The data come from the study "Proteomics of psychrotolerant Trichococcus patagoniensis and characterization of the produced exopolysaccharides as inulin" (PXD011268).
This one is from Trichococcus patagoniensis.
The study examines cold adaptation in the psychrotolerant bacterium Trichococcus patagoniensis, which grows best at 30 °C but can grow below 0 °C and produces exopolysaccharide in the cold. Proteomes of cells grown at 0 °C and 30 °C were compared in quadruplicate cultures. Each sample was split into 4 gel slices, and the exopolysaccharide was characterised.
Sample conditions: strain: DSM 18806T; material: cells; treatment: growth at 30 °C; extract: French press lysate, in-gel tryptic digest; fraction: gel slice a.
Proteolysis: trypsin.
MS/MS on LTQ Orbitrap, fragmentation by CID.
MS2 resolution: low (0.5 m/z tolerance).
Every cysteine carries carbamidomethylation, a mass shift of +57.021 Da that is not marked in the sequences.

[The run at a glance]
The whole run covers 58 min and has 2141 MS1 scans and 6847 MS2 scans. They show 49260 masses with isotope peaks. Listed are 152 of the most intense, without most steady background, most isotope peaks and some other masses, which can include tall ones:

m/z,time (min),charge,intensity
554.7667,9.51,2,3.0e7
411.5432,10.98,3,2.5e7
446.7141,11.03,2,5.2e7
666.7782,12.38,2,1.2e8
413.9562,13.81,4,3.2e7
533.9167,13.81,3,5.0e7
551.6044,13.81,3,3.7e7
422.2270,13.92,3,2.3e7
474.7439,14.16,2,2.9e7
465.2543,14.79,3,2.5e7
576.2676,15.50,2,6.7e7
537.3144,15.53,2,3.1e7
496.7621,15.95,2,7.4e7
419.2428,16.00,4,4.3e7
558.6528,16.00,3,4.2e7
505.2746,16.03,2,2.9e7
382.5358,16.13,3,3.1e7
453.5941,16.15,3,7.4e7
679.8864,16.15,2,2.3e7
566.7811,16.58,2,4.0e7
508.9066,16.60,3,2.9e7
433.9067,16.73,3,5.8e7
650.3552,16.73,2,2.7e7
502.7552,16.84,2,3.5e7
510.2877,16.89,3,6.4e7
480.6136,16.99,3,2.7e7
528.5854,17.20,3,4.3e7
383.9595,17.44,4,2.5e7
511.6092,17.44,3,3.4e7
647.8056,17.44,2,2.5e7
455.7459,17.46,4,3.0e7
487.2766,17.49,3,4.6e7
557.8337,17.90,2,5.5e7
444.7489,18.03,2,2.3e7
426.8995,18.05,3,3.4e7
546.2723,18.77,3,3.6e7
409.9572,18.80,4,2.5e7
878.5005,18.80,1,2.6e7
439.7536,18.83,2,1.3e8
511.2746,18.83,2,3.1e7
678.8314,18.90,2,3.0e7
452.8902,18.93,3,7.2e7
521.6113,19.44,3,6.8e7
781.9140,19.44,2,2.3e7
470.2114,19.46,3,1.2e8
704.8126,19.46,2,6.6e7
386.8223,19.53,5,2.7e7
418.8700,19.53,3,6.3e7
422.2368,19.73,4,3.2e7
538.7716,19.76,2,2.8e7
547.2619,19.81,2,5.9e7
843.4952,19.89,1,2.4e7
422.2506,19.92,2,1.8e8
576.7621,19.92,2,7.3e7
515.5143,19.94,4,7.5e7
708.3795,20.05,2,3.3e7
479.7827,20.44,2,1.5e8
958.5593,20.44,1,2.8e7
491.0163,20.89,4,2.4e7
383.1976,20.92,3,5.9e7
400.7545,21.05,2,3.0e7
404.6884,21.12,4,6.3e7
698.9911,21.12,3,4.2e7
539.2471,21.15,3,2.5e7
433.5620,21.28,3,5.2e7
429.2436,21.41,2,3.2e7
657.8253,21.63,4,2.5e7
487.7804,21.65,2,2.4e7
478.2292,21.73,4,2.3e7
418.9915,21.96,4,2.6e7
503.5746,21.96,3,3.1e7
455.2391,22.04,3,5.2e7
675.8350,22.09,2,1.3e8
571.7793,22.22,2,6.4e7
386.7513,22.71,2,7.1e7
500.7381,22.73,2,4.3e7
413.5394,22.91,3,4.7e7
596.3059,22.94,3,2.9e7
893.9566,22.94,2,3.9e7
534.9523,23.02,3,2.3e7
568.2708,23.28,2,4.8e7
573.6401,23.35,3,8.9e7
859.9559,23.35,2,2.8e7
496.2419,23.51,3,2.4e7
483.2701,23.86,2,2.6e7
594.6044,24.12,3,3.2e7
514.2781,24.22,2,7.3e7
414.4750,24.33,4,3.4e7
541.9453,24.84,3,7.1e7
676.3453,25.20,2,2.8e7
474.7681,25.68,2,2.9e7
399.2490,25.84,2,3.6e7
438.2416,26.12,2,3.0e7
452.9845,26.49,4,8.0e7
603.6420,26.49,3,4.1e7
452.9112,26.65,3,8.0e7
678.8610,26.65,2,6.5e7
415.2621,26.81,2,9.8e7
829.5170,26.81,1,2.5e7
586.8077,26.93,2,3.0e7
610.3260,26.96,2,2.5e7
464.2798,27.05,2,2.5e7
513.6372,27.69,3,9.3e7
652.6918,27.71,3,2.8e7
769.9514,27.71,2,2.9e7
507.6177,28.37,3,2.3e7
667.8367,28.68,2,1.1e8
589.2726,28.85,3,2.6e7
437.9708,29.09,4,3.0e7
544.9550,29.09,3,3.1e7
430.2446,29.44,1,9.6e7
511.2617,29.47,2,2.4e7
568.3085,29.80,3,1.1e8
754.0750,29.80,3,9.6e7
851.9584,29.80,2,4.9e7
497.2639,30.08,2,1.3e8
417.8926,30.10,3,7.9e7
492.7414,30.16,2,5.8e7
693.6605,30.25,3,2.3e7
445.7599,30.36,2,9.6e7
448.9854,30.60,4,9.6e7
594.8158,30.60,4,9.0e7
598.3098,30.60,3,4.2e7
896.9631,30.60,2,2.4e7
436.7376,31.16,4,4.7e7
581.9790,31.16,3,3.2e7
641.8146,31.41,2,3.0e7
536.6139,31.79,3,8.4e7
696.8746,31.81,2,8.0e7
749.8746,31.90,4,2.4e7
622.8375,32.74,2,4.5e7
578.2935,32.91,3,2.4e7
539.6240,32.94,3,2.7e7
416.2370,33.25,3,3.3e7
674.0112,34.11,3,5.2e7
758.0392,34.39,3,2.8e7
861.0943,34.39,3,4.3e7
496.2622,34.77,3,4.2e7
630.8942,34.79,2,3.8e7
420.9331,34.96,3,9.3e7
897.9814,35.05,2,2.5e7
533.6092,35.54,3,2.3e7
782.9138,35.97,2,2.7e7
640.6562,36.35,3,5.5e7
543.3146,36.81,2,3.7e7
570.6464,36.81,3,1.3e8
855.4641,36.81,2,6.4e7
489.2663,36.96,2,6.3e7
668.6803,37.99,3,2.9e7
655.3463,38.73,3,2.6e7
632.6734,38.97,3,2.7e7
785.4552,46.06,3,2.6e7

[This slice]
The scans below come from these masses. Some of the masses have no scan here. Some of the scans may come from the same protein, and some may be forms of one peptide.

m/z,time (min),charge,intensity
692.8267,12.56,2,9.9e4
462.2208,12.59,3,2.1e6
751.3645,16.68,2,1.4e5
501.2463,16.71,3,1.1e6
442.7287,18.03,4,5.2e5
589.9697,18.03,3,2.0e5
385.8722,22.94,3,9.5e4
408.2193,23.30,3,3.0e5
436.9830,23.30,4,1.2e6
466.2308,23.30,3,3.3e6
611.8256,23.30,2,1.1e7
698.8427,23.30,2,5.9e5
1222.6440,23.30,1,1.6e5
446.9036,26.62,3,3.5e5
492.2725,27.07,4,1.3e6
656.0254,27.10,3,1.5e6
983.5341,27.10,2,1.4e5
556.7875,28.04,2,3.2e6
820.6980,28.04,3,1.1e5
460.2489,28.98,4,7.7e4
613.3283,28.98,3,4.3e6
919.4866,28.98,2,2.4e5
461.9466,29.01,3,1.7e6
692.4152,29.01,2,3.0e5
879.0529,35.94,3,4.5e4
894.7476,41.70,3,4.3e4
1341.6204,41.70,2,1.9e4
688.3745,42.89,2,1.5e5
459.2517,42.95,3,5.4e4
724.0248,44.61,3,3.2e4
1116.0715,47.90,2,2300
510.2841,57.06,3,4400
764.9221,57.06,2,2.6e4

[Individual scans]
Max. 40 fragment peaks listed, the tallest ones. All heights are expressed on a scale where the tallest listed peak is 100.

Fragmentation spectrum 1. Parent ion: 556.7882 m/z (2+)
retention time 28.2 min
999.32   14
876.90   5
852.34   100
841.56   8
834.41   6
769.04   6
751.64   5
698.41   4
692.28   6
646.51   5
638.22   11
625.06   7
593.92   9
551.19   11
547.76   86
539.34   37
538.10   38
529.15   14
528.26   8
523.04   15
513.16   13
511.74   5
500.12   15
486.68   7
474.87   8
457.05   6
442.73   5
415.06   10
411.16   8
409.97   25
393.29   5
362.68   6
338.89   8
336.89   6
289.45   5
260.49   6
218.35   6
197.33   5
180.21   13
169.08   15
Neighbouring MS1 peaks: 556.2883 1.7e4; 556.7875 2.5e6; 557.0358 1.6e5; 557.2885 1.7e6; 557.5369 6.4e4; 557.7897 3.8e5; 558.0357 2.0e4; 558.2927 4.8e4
Plausible peptides:
* IM[Oxidation]TLDFSAAK (confidence 0.99)
Protein: Bifunctional purine biosynthesis protein PurH (purH, A0A2T5III6)
Peak labels:
y5	523.04
y6 +D	638.22
y8 +TL	852.34
y9 +M[Oxidation]	999.32
y9^2+	500.12
y8-H2O	834.41
b4-H2O	457.05
p-H2O^2+	547.76

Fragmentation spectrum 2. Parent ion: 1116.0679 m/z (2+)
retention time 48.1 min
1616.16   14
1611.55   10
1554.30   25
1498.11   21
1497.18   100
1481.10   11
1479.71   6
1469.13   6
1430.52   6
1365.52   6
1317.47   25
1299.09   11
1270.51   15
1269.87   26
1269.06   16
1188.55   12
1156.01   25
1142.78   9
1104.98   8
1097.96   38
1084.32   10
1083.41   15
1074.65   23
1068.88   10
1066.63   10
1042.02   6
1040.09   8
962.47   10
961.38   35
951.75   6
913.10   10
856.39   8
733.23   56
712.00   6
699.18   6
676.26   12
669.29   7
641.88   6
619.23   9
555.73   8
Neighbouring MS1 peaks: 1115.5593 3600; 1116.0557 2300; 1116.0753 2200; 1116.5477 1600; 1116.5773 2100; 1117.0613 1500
Plausible peptides:
* NDVTLADAIENIDIGGPSM[Oxidation]LR selected as M+1 (confidence 0.90)
Protein: Bifunctional purine biosynthesis protein PurH (purH, A0A2T5III6)
Peak labels:
y5	619.23
y6 +G	676.26
y7 +G	733.23
y9 +DI	961.38
y10 +I	1074.65
y11 +N	1188.55
y12 +E	1317.47
y13 +I	1430.52
y18^2+	951.75
b9	913.10
b16	1611.55
b7-NH3	712.00
b14-H2O	1479.71
y9 13C	962.47

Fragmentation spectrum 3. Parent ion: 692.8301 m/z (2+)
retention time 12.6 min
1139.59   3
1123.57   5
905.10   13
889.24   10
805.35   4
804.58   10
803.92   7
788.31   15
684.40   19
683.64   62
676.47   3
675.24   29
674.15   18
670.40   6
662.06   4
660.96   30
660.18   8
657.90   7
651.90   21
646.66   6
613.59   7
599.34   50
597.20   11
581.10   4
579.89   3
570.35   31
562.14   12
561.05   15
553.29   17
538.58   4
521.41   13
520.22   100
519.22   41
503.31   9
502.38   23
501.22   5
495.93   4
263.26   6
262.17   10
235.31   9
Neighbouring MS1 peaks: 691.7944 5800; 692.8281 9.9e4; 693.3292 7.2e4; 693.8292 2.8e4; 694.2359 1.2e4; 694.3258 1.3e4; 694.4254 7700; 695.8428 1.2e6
Plausible peptides:
* M[Oxidation]NPHTPMVTGQR (confidence 0.85)
* other (confidence 0.15)
Protein: V-type ATP synthase alpha chain (atpA, A0A2T5IRF4)
Peak labels:
y7	788.31
y8 +T	889.24
y10 +PH	1123.57
b2 +M[Oxidation]N	262.17
b4 +PH	495.93
b5 +T	597.20
y6-NH3	674.15
y10-H2O^2+	553.29
p-H2O^2+	683.64

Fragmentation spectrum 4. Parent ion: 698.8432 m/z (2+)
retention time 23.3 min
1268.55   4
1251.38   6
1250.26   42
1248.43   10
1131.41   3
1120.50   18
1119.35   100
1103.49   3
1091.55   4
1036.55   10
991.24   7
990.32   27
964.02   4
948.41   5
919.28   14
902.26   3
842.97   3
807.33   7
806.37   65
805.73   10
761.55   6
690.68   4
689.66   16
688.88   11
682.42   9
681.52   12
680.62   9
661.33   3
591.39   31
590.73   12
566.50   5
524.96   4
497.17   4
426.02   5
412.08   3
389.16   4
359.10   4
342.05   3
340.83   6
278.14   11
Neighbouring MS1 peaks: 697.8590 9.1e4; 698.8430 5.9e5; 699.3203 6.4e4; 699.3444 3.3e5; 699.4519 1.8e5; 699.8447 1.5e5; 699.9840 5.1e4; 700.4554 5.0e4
Plausible peptides:
* YIREEDLAEMK (confidence 0.99)
Protein: V-type ATP synthase alpha chain (atpA, A0A2T5IRF4)
Peak labels:
y2 +MK	278.14
y5 +LAE	591.39
b6	806.37
b7 +L	919.28
b8 +A	990.32
b9 +E	1119.35
b10 +M	1250.26
y3-H2O	389.16
y9-NH3	1103.49
b7-NH3	902.26
a9	1091.55
p-H2O^2+	689.66
b6 13C	807.33
b8 13C	991.24
b10 13C	1251.38

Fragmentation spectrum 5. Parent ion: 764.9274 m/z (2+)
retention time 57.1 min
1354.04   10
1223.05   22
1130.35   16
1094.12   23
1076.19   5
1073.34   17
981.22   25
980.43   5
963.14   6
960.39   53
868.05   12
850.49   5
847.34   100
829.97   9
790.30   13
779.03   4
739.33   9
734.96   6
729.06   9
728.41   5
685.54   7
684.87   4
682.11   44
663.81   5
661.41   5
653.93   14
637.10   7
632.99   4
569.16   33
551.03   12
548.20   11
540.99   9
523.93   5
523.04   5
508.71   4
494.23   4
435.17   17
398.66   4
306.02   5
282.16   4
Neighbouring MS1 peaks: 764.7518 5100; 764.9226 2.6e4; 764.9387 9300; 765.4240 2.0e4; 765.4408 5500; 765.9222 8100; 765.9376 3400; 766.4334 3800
Plausible peptides:
* VGELGLIGEIIEMR (confidence 0.99)
Protein: V-type ATP synthase alpha chain (atpA, A0A2T5IRF4)
Peak labels:
y2 +MR	306.02
y3 +E	435.17
y4 +I	548.20
y5 +I	661.41
y6 +E	790.30
y7 +G	847.34
y8 +I	960.39
y9 +L	1073.34
y10 +G	1130.35
b6	569.16
b7 +I	682.11
b8 +G	739.33
b9 +E	868.05
b10 +I	981.22
b6-H2O	551.03
b9-H2O	850.49

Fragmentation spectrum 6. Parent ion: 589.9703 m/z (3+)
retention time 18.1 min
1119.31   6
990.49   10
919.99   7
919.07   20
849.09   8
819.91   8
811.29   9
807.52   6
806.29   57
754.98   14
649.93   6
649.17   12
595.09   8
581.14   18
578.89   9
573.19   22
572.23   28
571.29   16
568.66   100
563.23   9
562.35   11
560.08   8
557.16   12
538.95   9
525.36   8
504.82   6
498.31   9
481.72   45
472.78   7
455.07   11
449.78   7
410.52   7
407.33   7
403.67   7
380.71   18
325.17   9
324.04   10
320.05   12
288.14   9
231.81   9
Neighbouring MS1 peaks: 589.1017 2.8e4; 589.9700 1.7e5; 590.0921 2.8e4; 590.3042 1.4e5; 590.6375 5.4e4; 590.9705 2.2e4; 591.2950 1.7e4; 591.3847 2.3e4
Against scan 4, this peptide measures about 371.22 Da heavier. Shared peaks include that scan's b6, b8 and b9. Moved by the same mass: that scan's y2 to 649.17 (y5 here).
Plausible peptides:
* YIREEDLAEM[Oxidation]KNIK (confidence 0.99)
Protein: V-type ATP synthase alpha chain (atpA, A0A2T5IRF4)
Peak labels:
y5	649.17
y8^2+ +LAE	481.72
b4	562.35
b6 +ED	806.29
b6^2+	403.67
b8 +LA	990.49
b9 +E	1119.31
b9^2+	560.08
b12^2+ +M[Oxidation]KN	754.98
b13^2+ +I	811.29
y8-H2O^2+	472.78

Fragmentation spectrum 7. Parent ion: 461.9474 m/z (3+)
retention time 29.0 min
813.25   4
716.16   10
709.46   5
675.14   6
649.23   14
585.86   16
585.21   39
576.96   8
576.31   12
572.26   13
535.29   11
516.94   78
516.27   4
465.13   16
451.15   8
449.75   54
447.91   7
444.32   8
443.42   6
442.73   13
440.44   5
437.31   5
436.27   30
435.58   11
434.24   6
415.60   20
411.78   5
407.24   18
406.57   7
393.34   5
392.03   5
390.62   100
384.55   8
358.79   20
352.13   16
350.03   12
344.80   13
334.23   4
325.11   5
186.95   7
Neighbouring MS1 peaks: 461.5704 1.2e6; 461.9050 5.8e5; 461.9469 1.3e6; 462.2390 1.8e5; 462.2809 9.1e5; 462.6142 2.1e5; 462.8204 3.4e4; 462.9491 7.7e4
Plausible peptides:
* TLHPLIHGGLLGR (confidence 0.99)
Protein: Bifunctional purine biosynthesis protein PurH (purH, A0A2T5III6)
Peak labels:
y6	572.26
y7 +H	709.46
y8^2+ +I	411.78
y10^2+ +PL	516.94
y11^2+ +H	585.21
y11^3+	390.62
b3 +TLH	352.13
b7^2+	407.24
b8^2+ +G	435.58
b11^2+ +GLL	576.96
b3-H2O	334.23
a2	186.95

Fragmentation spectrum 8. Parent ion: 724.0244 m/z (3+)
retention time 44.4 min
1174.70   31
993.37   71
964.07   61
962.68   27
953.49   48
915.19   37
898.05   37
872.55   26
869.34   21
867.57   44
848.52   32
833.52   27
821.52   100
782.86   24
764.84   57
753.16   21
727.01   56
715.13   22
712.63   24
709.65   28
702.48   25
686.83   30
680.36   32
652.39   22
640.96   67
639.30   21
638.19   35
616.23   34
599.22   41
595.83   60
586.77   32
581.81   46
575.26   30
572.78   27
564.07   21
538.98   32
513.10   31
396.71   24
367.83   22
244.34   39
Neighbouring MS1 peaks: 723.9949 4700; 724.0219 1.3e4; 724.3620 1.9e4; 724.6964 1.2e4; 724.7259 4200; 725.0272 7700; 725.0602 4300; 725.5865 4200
Plausible peptides:
* NKQLAM[Oxidation]LDM[Oxidation]ILDFETEAR (confidence 0.90)
Protein: V-type ATP synthase alpha chain (atpA, A0A2T5IRF4)
Peak labels:
y7	867.57
b6	702.48
b10^2+	595.83
b11^2+ +L	652.39
b12^2+ +D	709.65

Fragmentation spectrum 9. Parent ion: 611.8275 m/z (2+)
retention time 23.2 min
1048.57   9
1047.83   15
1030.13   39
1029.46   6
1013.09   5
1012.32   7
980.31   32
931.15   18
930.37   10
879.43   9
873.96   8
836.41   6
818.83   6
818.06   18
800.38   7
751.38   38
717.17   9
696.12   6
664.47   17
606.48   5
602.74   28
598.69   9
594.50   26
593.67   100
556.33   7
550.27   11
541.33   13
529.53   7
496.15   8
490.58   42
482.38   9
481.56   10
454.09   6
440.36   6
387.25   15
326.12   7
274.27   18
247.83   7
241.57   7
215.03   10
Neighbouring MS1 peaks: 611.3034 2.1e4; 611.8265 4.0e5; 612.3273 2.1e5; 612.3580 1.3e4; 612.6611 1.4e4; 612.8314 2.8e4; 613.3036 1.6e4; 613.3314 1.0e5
Plausible peptides:
* EITQSNYLVR (confidence 0.99)
Protein: V-type ATP synthase alpha chain (atpA, A0A2T5IRF4)
Peak labels:
y2 +VR	274.27
y3 +L	387.25
y4 +Y	550.27
y5 +N	664.47
y6 +S	751.38
y7 +Q	879.43
y7^2+	440.36
y8 +T	980.31
y8^2+	490.58
b7	836.41
b9 +LV	1048.57
b3-H2O	326.12
b4-H2O	454.09
b5-H2O	541.33
a2	215.03
p-H2O^2+	602.74

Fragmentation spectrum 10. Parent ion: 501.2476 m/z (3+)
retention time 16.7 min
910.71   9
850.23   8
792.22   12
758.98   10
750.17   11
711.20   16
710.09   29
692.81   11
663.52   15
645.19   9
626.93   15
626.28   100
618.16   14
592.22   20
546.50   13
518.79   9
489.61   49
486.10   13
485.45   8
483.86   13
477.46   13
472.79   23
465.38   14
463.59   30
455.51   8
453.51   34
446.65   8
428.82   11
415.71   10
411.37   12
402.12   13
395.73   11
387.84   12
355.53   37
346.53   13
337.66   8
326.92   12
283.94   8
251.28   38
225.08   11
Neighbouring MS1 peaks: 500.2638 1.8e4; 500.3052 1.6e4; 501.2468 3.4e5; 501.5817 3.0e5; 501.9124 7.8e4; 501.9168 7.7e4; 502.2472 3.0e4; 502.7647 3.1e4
Plausible peptides:
* LHEIVAEGGMTHHA (confidence 0.99)
Protein: V-type ATP synthase alpha chain (atpA, A0A2T5IRF4)
Peak labels:
y7^2+	355.53
y12^2+	626.28
b2 +LH	251.28
b5 +EIV	592.22
b6 +A	663.52
b9^2+ +EGG	453.51
y8-H2O^2+	411.37
b7-H2O^2+	387.84
y4 or a4	465.38

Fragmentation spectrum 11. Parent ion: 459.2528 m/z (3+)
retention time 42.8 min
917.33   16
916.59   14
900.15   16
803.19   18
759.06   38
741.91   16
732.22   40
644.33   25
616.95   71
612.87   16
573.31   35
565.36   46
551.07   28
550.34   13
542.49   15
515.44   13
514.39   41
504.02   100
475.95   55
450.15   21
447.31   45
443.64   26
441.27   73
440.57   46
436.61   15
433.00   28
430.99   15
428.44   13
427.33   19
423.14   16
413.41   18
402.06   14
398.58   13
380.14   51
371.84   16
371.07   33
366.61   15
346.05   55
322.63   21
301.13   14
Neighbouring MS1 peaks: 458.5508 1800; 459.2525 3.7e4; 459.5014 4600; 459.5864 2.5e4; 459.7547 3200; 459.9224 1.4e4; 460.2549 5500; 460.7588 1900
Plausible peptides:
* VFWALDANLAQK (confidence 0.99)
Protein: V-type ATP synthase alpha chain (atpA, A0A2T5IRF4)
Peak labels:
y3 +AQK	346.05
y5 +NL	573.31
y6^2+ +A	322.63
y7 +D	759.06
y7^2+	380.14
y8^2+ +L	436.61
y10^2+ +WA	565.36
b3 +VFW	433.00
b4 +A	504.02
b6 +LD	732.22
b6^2+	366.61
b7 +A	803.19
b7^2+	402.06
b8 +N	917.33
b10^2+ +LA	551.07
b8-H2O^2+	450.15

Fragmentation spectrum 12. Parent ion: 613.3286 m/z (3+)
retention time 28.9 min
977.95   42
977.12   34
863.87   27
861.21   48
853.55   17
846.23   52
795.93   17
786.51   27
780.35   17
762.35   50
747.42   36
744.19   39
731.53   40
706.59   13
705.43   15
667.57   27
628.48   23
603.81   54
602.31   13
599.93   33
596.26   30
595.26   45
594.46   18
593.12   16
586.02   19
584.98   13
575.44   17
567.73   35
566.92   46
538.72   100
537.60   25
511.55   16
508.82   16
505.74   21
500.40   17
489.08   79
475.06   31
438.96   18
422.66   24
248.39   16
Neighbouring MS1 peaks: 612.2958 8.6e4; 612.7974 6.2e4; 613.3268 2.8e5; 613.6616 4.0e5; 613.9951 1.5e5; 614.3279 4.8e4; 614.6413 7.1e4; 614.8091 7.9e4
Plausible peptides:
* VGDHVIAGDIVGTVQETK (confidence 0.90)
Protein: V-type ATP synthase alpha chain (atpA, A0A2T5IRF4)
Peak labels:
y6	705.43
y7 +G	762.35
y8 +V	861.21
b10^2+	489.08
b11^2+ +V	538.72
b14^2+ +GTV	667.57
b15^2+ +Q	731.53
b16^2+ +E	795.93
b17^2+ +T	846.23

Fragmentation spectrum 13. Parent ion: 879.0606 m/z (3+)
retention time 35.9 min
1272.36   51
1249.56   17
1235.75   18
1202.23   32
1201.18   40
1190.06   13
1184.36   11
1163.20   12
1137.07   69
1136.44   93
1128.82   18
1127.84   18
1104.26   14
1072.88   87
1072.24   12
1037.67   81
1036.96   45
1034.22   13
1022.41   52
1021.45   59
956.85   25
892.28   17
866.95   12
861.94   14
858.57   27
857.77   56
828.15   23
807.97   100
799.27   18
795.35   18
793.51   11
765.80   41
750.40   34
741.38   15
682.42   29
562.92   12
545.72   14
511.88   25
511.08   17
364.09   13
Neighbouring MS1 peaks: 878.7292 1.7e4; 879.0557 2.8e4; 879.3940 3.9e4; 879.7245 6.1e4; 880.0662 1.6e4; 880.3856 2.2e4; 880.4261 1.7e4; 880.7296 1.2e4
Plausible peptides: unassigned

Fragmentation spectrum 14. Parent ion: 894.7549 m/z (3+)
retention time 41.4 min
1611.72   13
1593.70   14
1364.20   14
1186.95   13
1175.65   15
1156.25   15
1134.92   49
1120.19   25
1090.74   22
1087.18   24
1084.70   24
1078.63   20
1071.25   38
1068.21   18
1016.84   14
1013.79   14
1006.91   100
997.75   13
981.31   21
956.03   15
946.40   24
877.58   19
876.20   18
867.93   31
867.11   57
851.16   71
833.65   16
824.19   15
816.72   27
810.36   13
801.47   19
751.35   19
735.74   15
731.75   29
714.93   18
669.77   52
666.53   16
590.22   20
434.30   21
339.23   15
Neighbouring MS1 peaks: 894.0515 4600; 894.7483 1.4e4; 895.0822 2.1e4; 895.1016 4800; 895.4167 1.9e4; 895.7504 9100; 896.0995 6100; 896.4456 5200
Plausible peptides:
* ALEEAGVPTISVEDVTGFPEM[Oxidation]M[Oxidation]DGR (confidence 0.90)
Protein: Bifunctional purine biosynthesis protein PurH (purH, A0A2T5III6)
Peak labels:
y7	867.11
y9 +GF	1071.25
y15^2+	851.16
y18^2+ +PTI	1006.91
y20^2+ +GV	1084.70
y21^2+ +A	1120.19
b10	981.31
b11 +S	1068.21
b16	1611.72
y18-H2O^2+	997.75
b16-H2O	1593.70
y7 13C	867.93

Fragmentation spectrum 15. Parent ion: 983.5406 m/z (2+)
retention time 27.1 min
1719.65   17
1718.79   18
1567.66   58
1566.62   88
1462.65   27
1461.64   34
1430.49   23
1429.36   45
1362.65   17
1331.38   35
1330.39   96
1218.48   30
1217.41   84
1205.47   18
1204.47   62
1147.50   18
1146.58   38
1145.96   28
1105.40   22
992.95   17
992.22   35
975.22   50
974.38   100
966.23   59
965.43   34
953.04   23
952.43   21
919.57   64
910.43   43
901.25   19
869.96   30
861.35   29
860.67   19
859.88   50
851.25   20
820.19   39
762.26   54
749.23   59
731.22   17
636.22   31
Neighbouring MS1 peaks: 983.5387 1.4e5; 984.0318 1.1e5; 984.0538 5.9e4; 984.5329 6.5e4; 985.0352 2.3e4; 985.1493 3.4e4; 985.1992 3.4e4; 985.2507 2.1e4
Relative to scan 12, the neutral mass is about 128.10 Da heavier. Recurring here: that scan's y7 and y8. Moved by the same mass, divided by the ion's charge: that scan's b16^2+ to 859.88 (b17^2+ here).
Plausible peptides:
* KVGDHVIAGDIVGTVQETK (confidence 0.99)
Protein: V-type ATP synthase alpha chain (atpA, A0A2T5IRF4)
Peak labels:
y7	762.26
y8 +V	861.35
y11 +GDI	1146.58
y12 +A	1217.41
y13 +I	1330.39
y14 +V	1429.36
y15 +H	1566.62
y17^2+ +GD	869.96
y18^2+ +V	919.57
b6	636.22
b7 +I	749.23
b8 +A	820.19
b10 +GD	992.22
b11 +I	1105.40
b12 +V	1204.47
b14 +GT	1362.65
b15 +V	1461.64
b17 +QE	1718.79
b17^2+	859.88
b7-H2O	731.22
b18^2+ or y18-H2O^2+	910.43
y11 13C	1147.50
b12 13C	1205.47
y12 13C	1218.48
y13 13C	1331.38
y14 13C	1430.49
b15 13C	1462.65
y15 13C	1567.66
b17 13C	1719.65

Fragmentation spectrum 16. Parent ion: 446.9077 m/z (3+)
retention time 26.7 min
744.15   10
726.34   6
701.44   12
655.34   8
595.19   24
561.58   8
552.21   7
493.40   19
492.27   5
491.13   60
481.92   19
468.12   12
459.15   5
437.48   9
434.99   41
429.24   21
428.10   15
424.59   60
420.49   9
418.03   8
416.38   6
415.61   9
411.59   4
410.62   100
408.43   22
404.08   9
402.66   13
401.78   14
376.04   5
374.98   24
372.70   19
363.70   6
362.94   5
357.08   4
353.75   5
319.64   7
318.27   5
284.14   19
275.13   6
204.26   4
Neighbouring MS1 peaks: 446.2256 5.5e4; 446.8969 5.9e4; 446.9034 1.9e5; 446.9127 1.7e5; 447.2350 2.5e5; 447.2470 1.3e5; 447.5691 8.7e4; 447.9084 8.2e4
Plausible peptides:
* KYDLIAMEDLK (confidence 0.35)
* AGASVREISGTYK (confidence 0.05)
* other (confidence 0.60)
The fragments do not clearly separate these candidates.
Protein: Putative transposase (C8U37_11453, A0A2T5IHK7), if the peptide is right
Peak labels (first sequence):
y3 +DLK	374.98
y5^2+ +ME	318.27
y6^2+ +A	353.75
y7^2+ +I	410.62
b3^2+ +KYD	204.26
b7^2+	418.03
b2-NH3	275.13
y3 13C	376.04

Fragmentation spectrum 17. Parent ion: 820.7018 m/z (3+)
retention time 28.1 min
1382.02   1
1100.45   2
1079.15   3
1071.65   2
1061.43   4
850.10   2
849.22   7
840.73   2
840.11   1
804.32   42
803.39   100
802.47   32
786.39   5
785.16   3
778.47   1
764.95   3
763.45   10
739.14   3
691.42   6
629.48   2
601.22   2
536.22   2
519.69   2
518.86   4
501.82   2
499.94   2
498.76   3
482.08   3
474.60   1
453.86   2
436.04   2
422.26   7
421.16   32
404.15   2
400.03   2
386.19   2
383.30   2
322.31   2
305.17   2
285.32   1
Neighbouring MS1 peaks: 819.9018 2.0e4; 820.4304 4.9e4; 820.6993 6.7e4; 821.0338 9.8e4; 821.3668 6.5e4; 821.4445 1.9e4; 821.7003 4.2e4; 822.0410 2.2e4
Plausible peptides:
* EMSGRLEEM[Oxidation]PGDEGYPAYLGSR (confidence 0.85)
* other (confidence 0.15)
Protein: V-type ATP synthase alpha chain (atpA, A0A2T5IRF4)
Peak labels:
y7	763.45
y13^2+	691.42
y14^2+ +M[Oxidation]	764.95
b7	803.39
b13^2+	739.14
b15^2+ +GY	849.22
b19^2+	1071.65
b7-NH3	786.39
b9-H2O	1061.43
b7 13C	804.32

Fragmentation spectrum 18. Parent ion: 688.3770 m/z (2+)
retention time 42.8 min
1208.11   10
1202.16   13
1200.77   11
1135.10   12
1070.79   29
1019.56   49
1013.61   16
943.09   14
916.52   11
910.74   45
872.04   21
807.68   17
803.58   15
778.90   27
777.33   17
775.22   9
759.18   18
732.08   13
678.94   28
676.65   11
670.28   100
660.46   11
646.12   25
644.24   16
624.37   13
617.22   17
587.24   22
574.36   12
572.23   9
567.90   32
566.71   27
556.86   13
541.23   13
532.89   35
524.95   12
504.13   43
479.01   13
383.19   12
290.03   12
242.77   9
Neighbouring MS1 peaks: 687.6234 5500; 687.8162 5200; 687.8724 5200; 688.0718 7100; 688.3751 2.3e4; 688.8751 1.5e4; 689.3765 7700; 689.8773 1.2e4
The same neutral mass as scan 11, at another charge and at about the same time. Recurring here: that scan's b4, b6 and y7.
Plausible peptides:
* VFWALDANLAQK (confidence 0.90)
Protein: V-type ATP synthase alpha chain (atpA, A0A2T5IRF4)
Peak labels:
y6	644.24
y7 +D	759.18
b4	504.13
b5 +L	617.22
b6 +D	732.08
a7	775.22

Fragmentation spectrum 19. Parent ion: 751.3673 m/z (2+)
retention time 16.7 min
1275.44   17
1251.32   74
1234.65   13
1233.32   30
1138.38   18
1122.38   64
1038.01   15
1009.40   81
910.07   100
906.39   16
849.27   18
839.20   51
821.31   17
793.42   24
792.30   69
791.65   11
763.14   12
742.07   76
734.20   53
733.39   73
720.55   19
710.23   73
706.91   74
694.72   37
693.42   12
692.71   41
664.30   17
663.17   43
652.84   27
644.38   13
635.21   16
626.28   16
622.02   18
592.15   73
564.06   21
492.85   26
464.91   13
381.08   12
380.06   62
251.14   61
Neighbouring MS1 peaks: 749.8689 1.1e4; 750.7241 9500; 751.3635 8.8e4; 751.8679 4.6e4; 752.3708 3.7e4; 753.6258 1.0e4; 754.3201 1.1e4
Same neutral mass as scan 10, at another charge and at about the same time. Recurring here: scan 10's b2, b5, b6 and y12^2+.
Plausible peptides:
* LHEIVAEGGMTHHA (confidence 0.99)
Protein: V-type ATP synthase alpha chain (atpA, A0A2T5IRF4)
Peak labels:
y4	464.91
y6 +GM	652.84
y7 +G	710.23
y8 +E	839.20
y9 +A	910.07
y10 +V	1009.40
y11 +I	1122.38
y12 +E	1251.32
y12^2+	626.28
y13^2+ +H	694.72
b2 +LH	251.14
b3 +E	380.06
b4 +I	492.85
b5 +V	592.15
b6 +A	663.17
b7 +E	792.30
b8 +G	849.27
b9 +G	906.39
b11 +MT	1138.38
b12 +H	1275.44
b13^2+ +H	706.91
y12-H2O	1233.32
a5	564.06
a6 or y6-H2O	635.21
a8 or y8-H2O	821.31
p-H2O^2+	742.07
b3 13C	381.08
b6 13C	664.30
b7 13C	793.42

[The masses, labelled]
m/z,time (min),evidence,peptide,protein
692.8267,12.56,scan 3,M[Oxidation]NPHTPMVTGQR,atpA
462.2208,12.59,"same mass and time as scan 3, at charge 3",M[Oxidation]NPHTPMVTGQR,atpA
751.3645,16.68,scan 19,LHEIVAEGGMTHHA,atpA
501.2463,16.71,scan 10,LHEIVAEGGMTHHA,atpA
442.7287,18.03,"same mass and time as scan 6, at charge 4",YIREEDLAEM[Oxidation]KNIK,atpA
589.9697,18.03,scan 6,YIREEDLAEM[Oxidation]KNIK,atpA
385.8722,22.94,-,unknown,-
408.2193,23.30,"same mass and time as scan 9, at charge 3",EITQSNYLVR,atpA
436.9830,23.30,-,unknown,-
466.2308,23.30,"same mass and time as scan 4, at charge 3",YIREEDLAEMK,atpA
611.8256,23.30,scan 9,EITQSNYLVR,atpA
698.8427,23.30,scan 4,YIREEDLAEMK,atpA
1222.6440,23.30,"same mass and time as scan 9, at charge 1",EITQSNYLVR,atpA
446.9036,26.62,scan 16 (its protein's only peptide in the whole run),KYDLIAMEDLK (only a guess),"Putative transposase (A0A2T5IHK7), if the peptide is right (rests on one peptide)"
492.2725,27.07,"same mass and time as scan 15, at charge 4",KVGDHVIAGDIVGTVQETK,atpA
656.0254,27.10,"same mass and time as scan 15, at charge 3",KVGDHVIAGDIVGTVQETK,atpA
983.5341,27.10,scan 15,KVGDHVIAGDIVGTVQETK,atpA
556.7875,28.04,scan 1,IM[Oxidation]TLDFSAAK,purH
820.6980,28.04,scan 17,EMSGRLEEM[Oxidation]PGDEGYPAYLGSR,atpA
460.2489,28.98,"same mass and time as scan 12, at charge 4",VGDHVIAGDIVGTVQETK,atpA
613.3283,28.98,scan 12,VGDHVIAGDIVGTVQETK,atpA
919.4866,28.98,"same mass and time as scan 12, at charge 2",VGDHVIAGDIVGTVQETK,atpA
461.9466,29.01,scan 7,TLHPLIHGGLLGR,purH
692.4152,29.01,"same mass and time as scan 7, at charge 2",TLHPLIHGGLLGR,purH
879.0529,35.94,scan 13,unknown,-
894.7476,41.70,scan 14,ALEEAGVPTISVEDVTGFPEM[Oxidation]M[Oxidation]DGR,purH
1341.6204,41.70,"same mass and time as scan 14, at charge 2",ALEEAGVPTISVEDVTGFPEM[Oxidation]M[Oxidation]DGR,purH
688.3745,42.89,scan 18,VFWALDANLAQK,atpA
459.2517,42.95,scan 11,VFWALDANLAQK,atpA
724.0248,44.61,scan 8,NKQLAM[Oxidation]LDM[Oxidation]ILDFETEAR,atpA
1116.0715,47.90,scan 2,NDVTLADAIENIDIGGPSM[Oxidation]LR selected as M+1,purH
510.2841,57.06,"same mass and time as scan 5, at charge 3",VGELGLIGEIIEMR,atpA
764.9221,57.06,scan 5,VGELGLIGEIIEMR,atpA

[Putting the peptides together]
- Scans 1, 2, 7 and 14: 4 peptides of Bifunctional purine biosynthesis protein PurH (purH, A0A2T5III6). These scans cover residues 37-61, 64-76, 111-131 and 348-357 of its 513 residues.
- Scans 3, 4, 5, 6, 8, 9, 10, 11, 12, 15, 17, 18 and 19: 11 peptides of V-type ATP synthase alpha chain (atpA, A0A2T5IRF4). These scans cover residues 30-43, 96-105, 125-143, 203-214, 340-361, 411-422, 516-533, 561-574 and 581-594 of its 594 residues.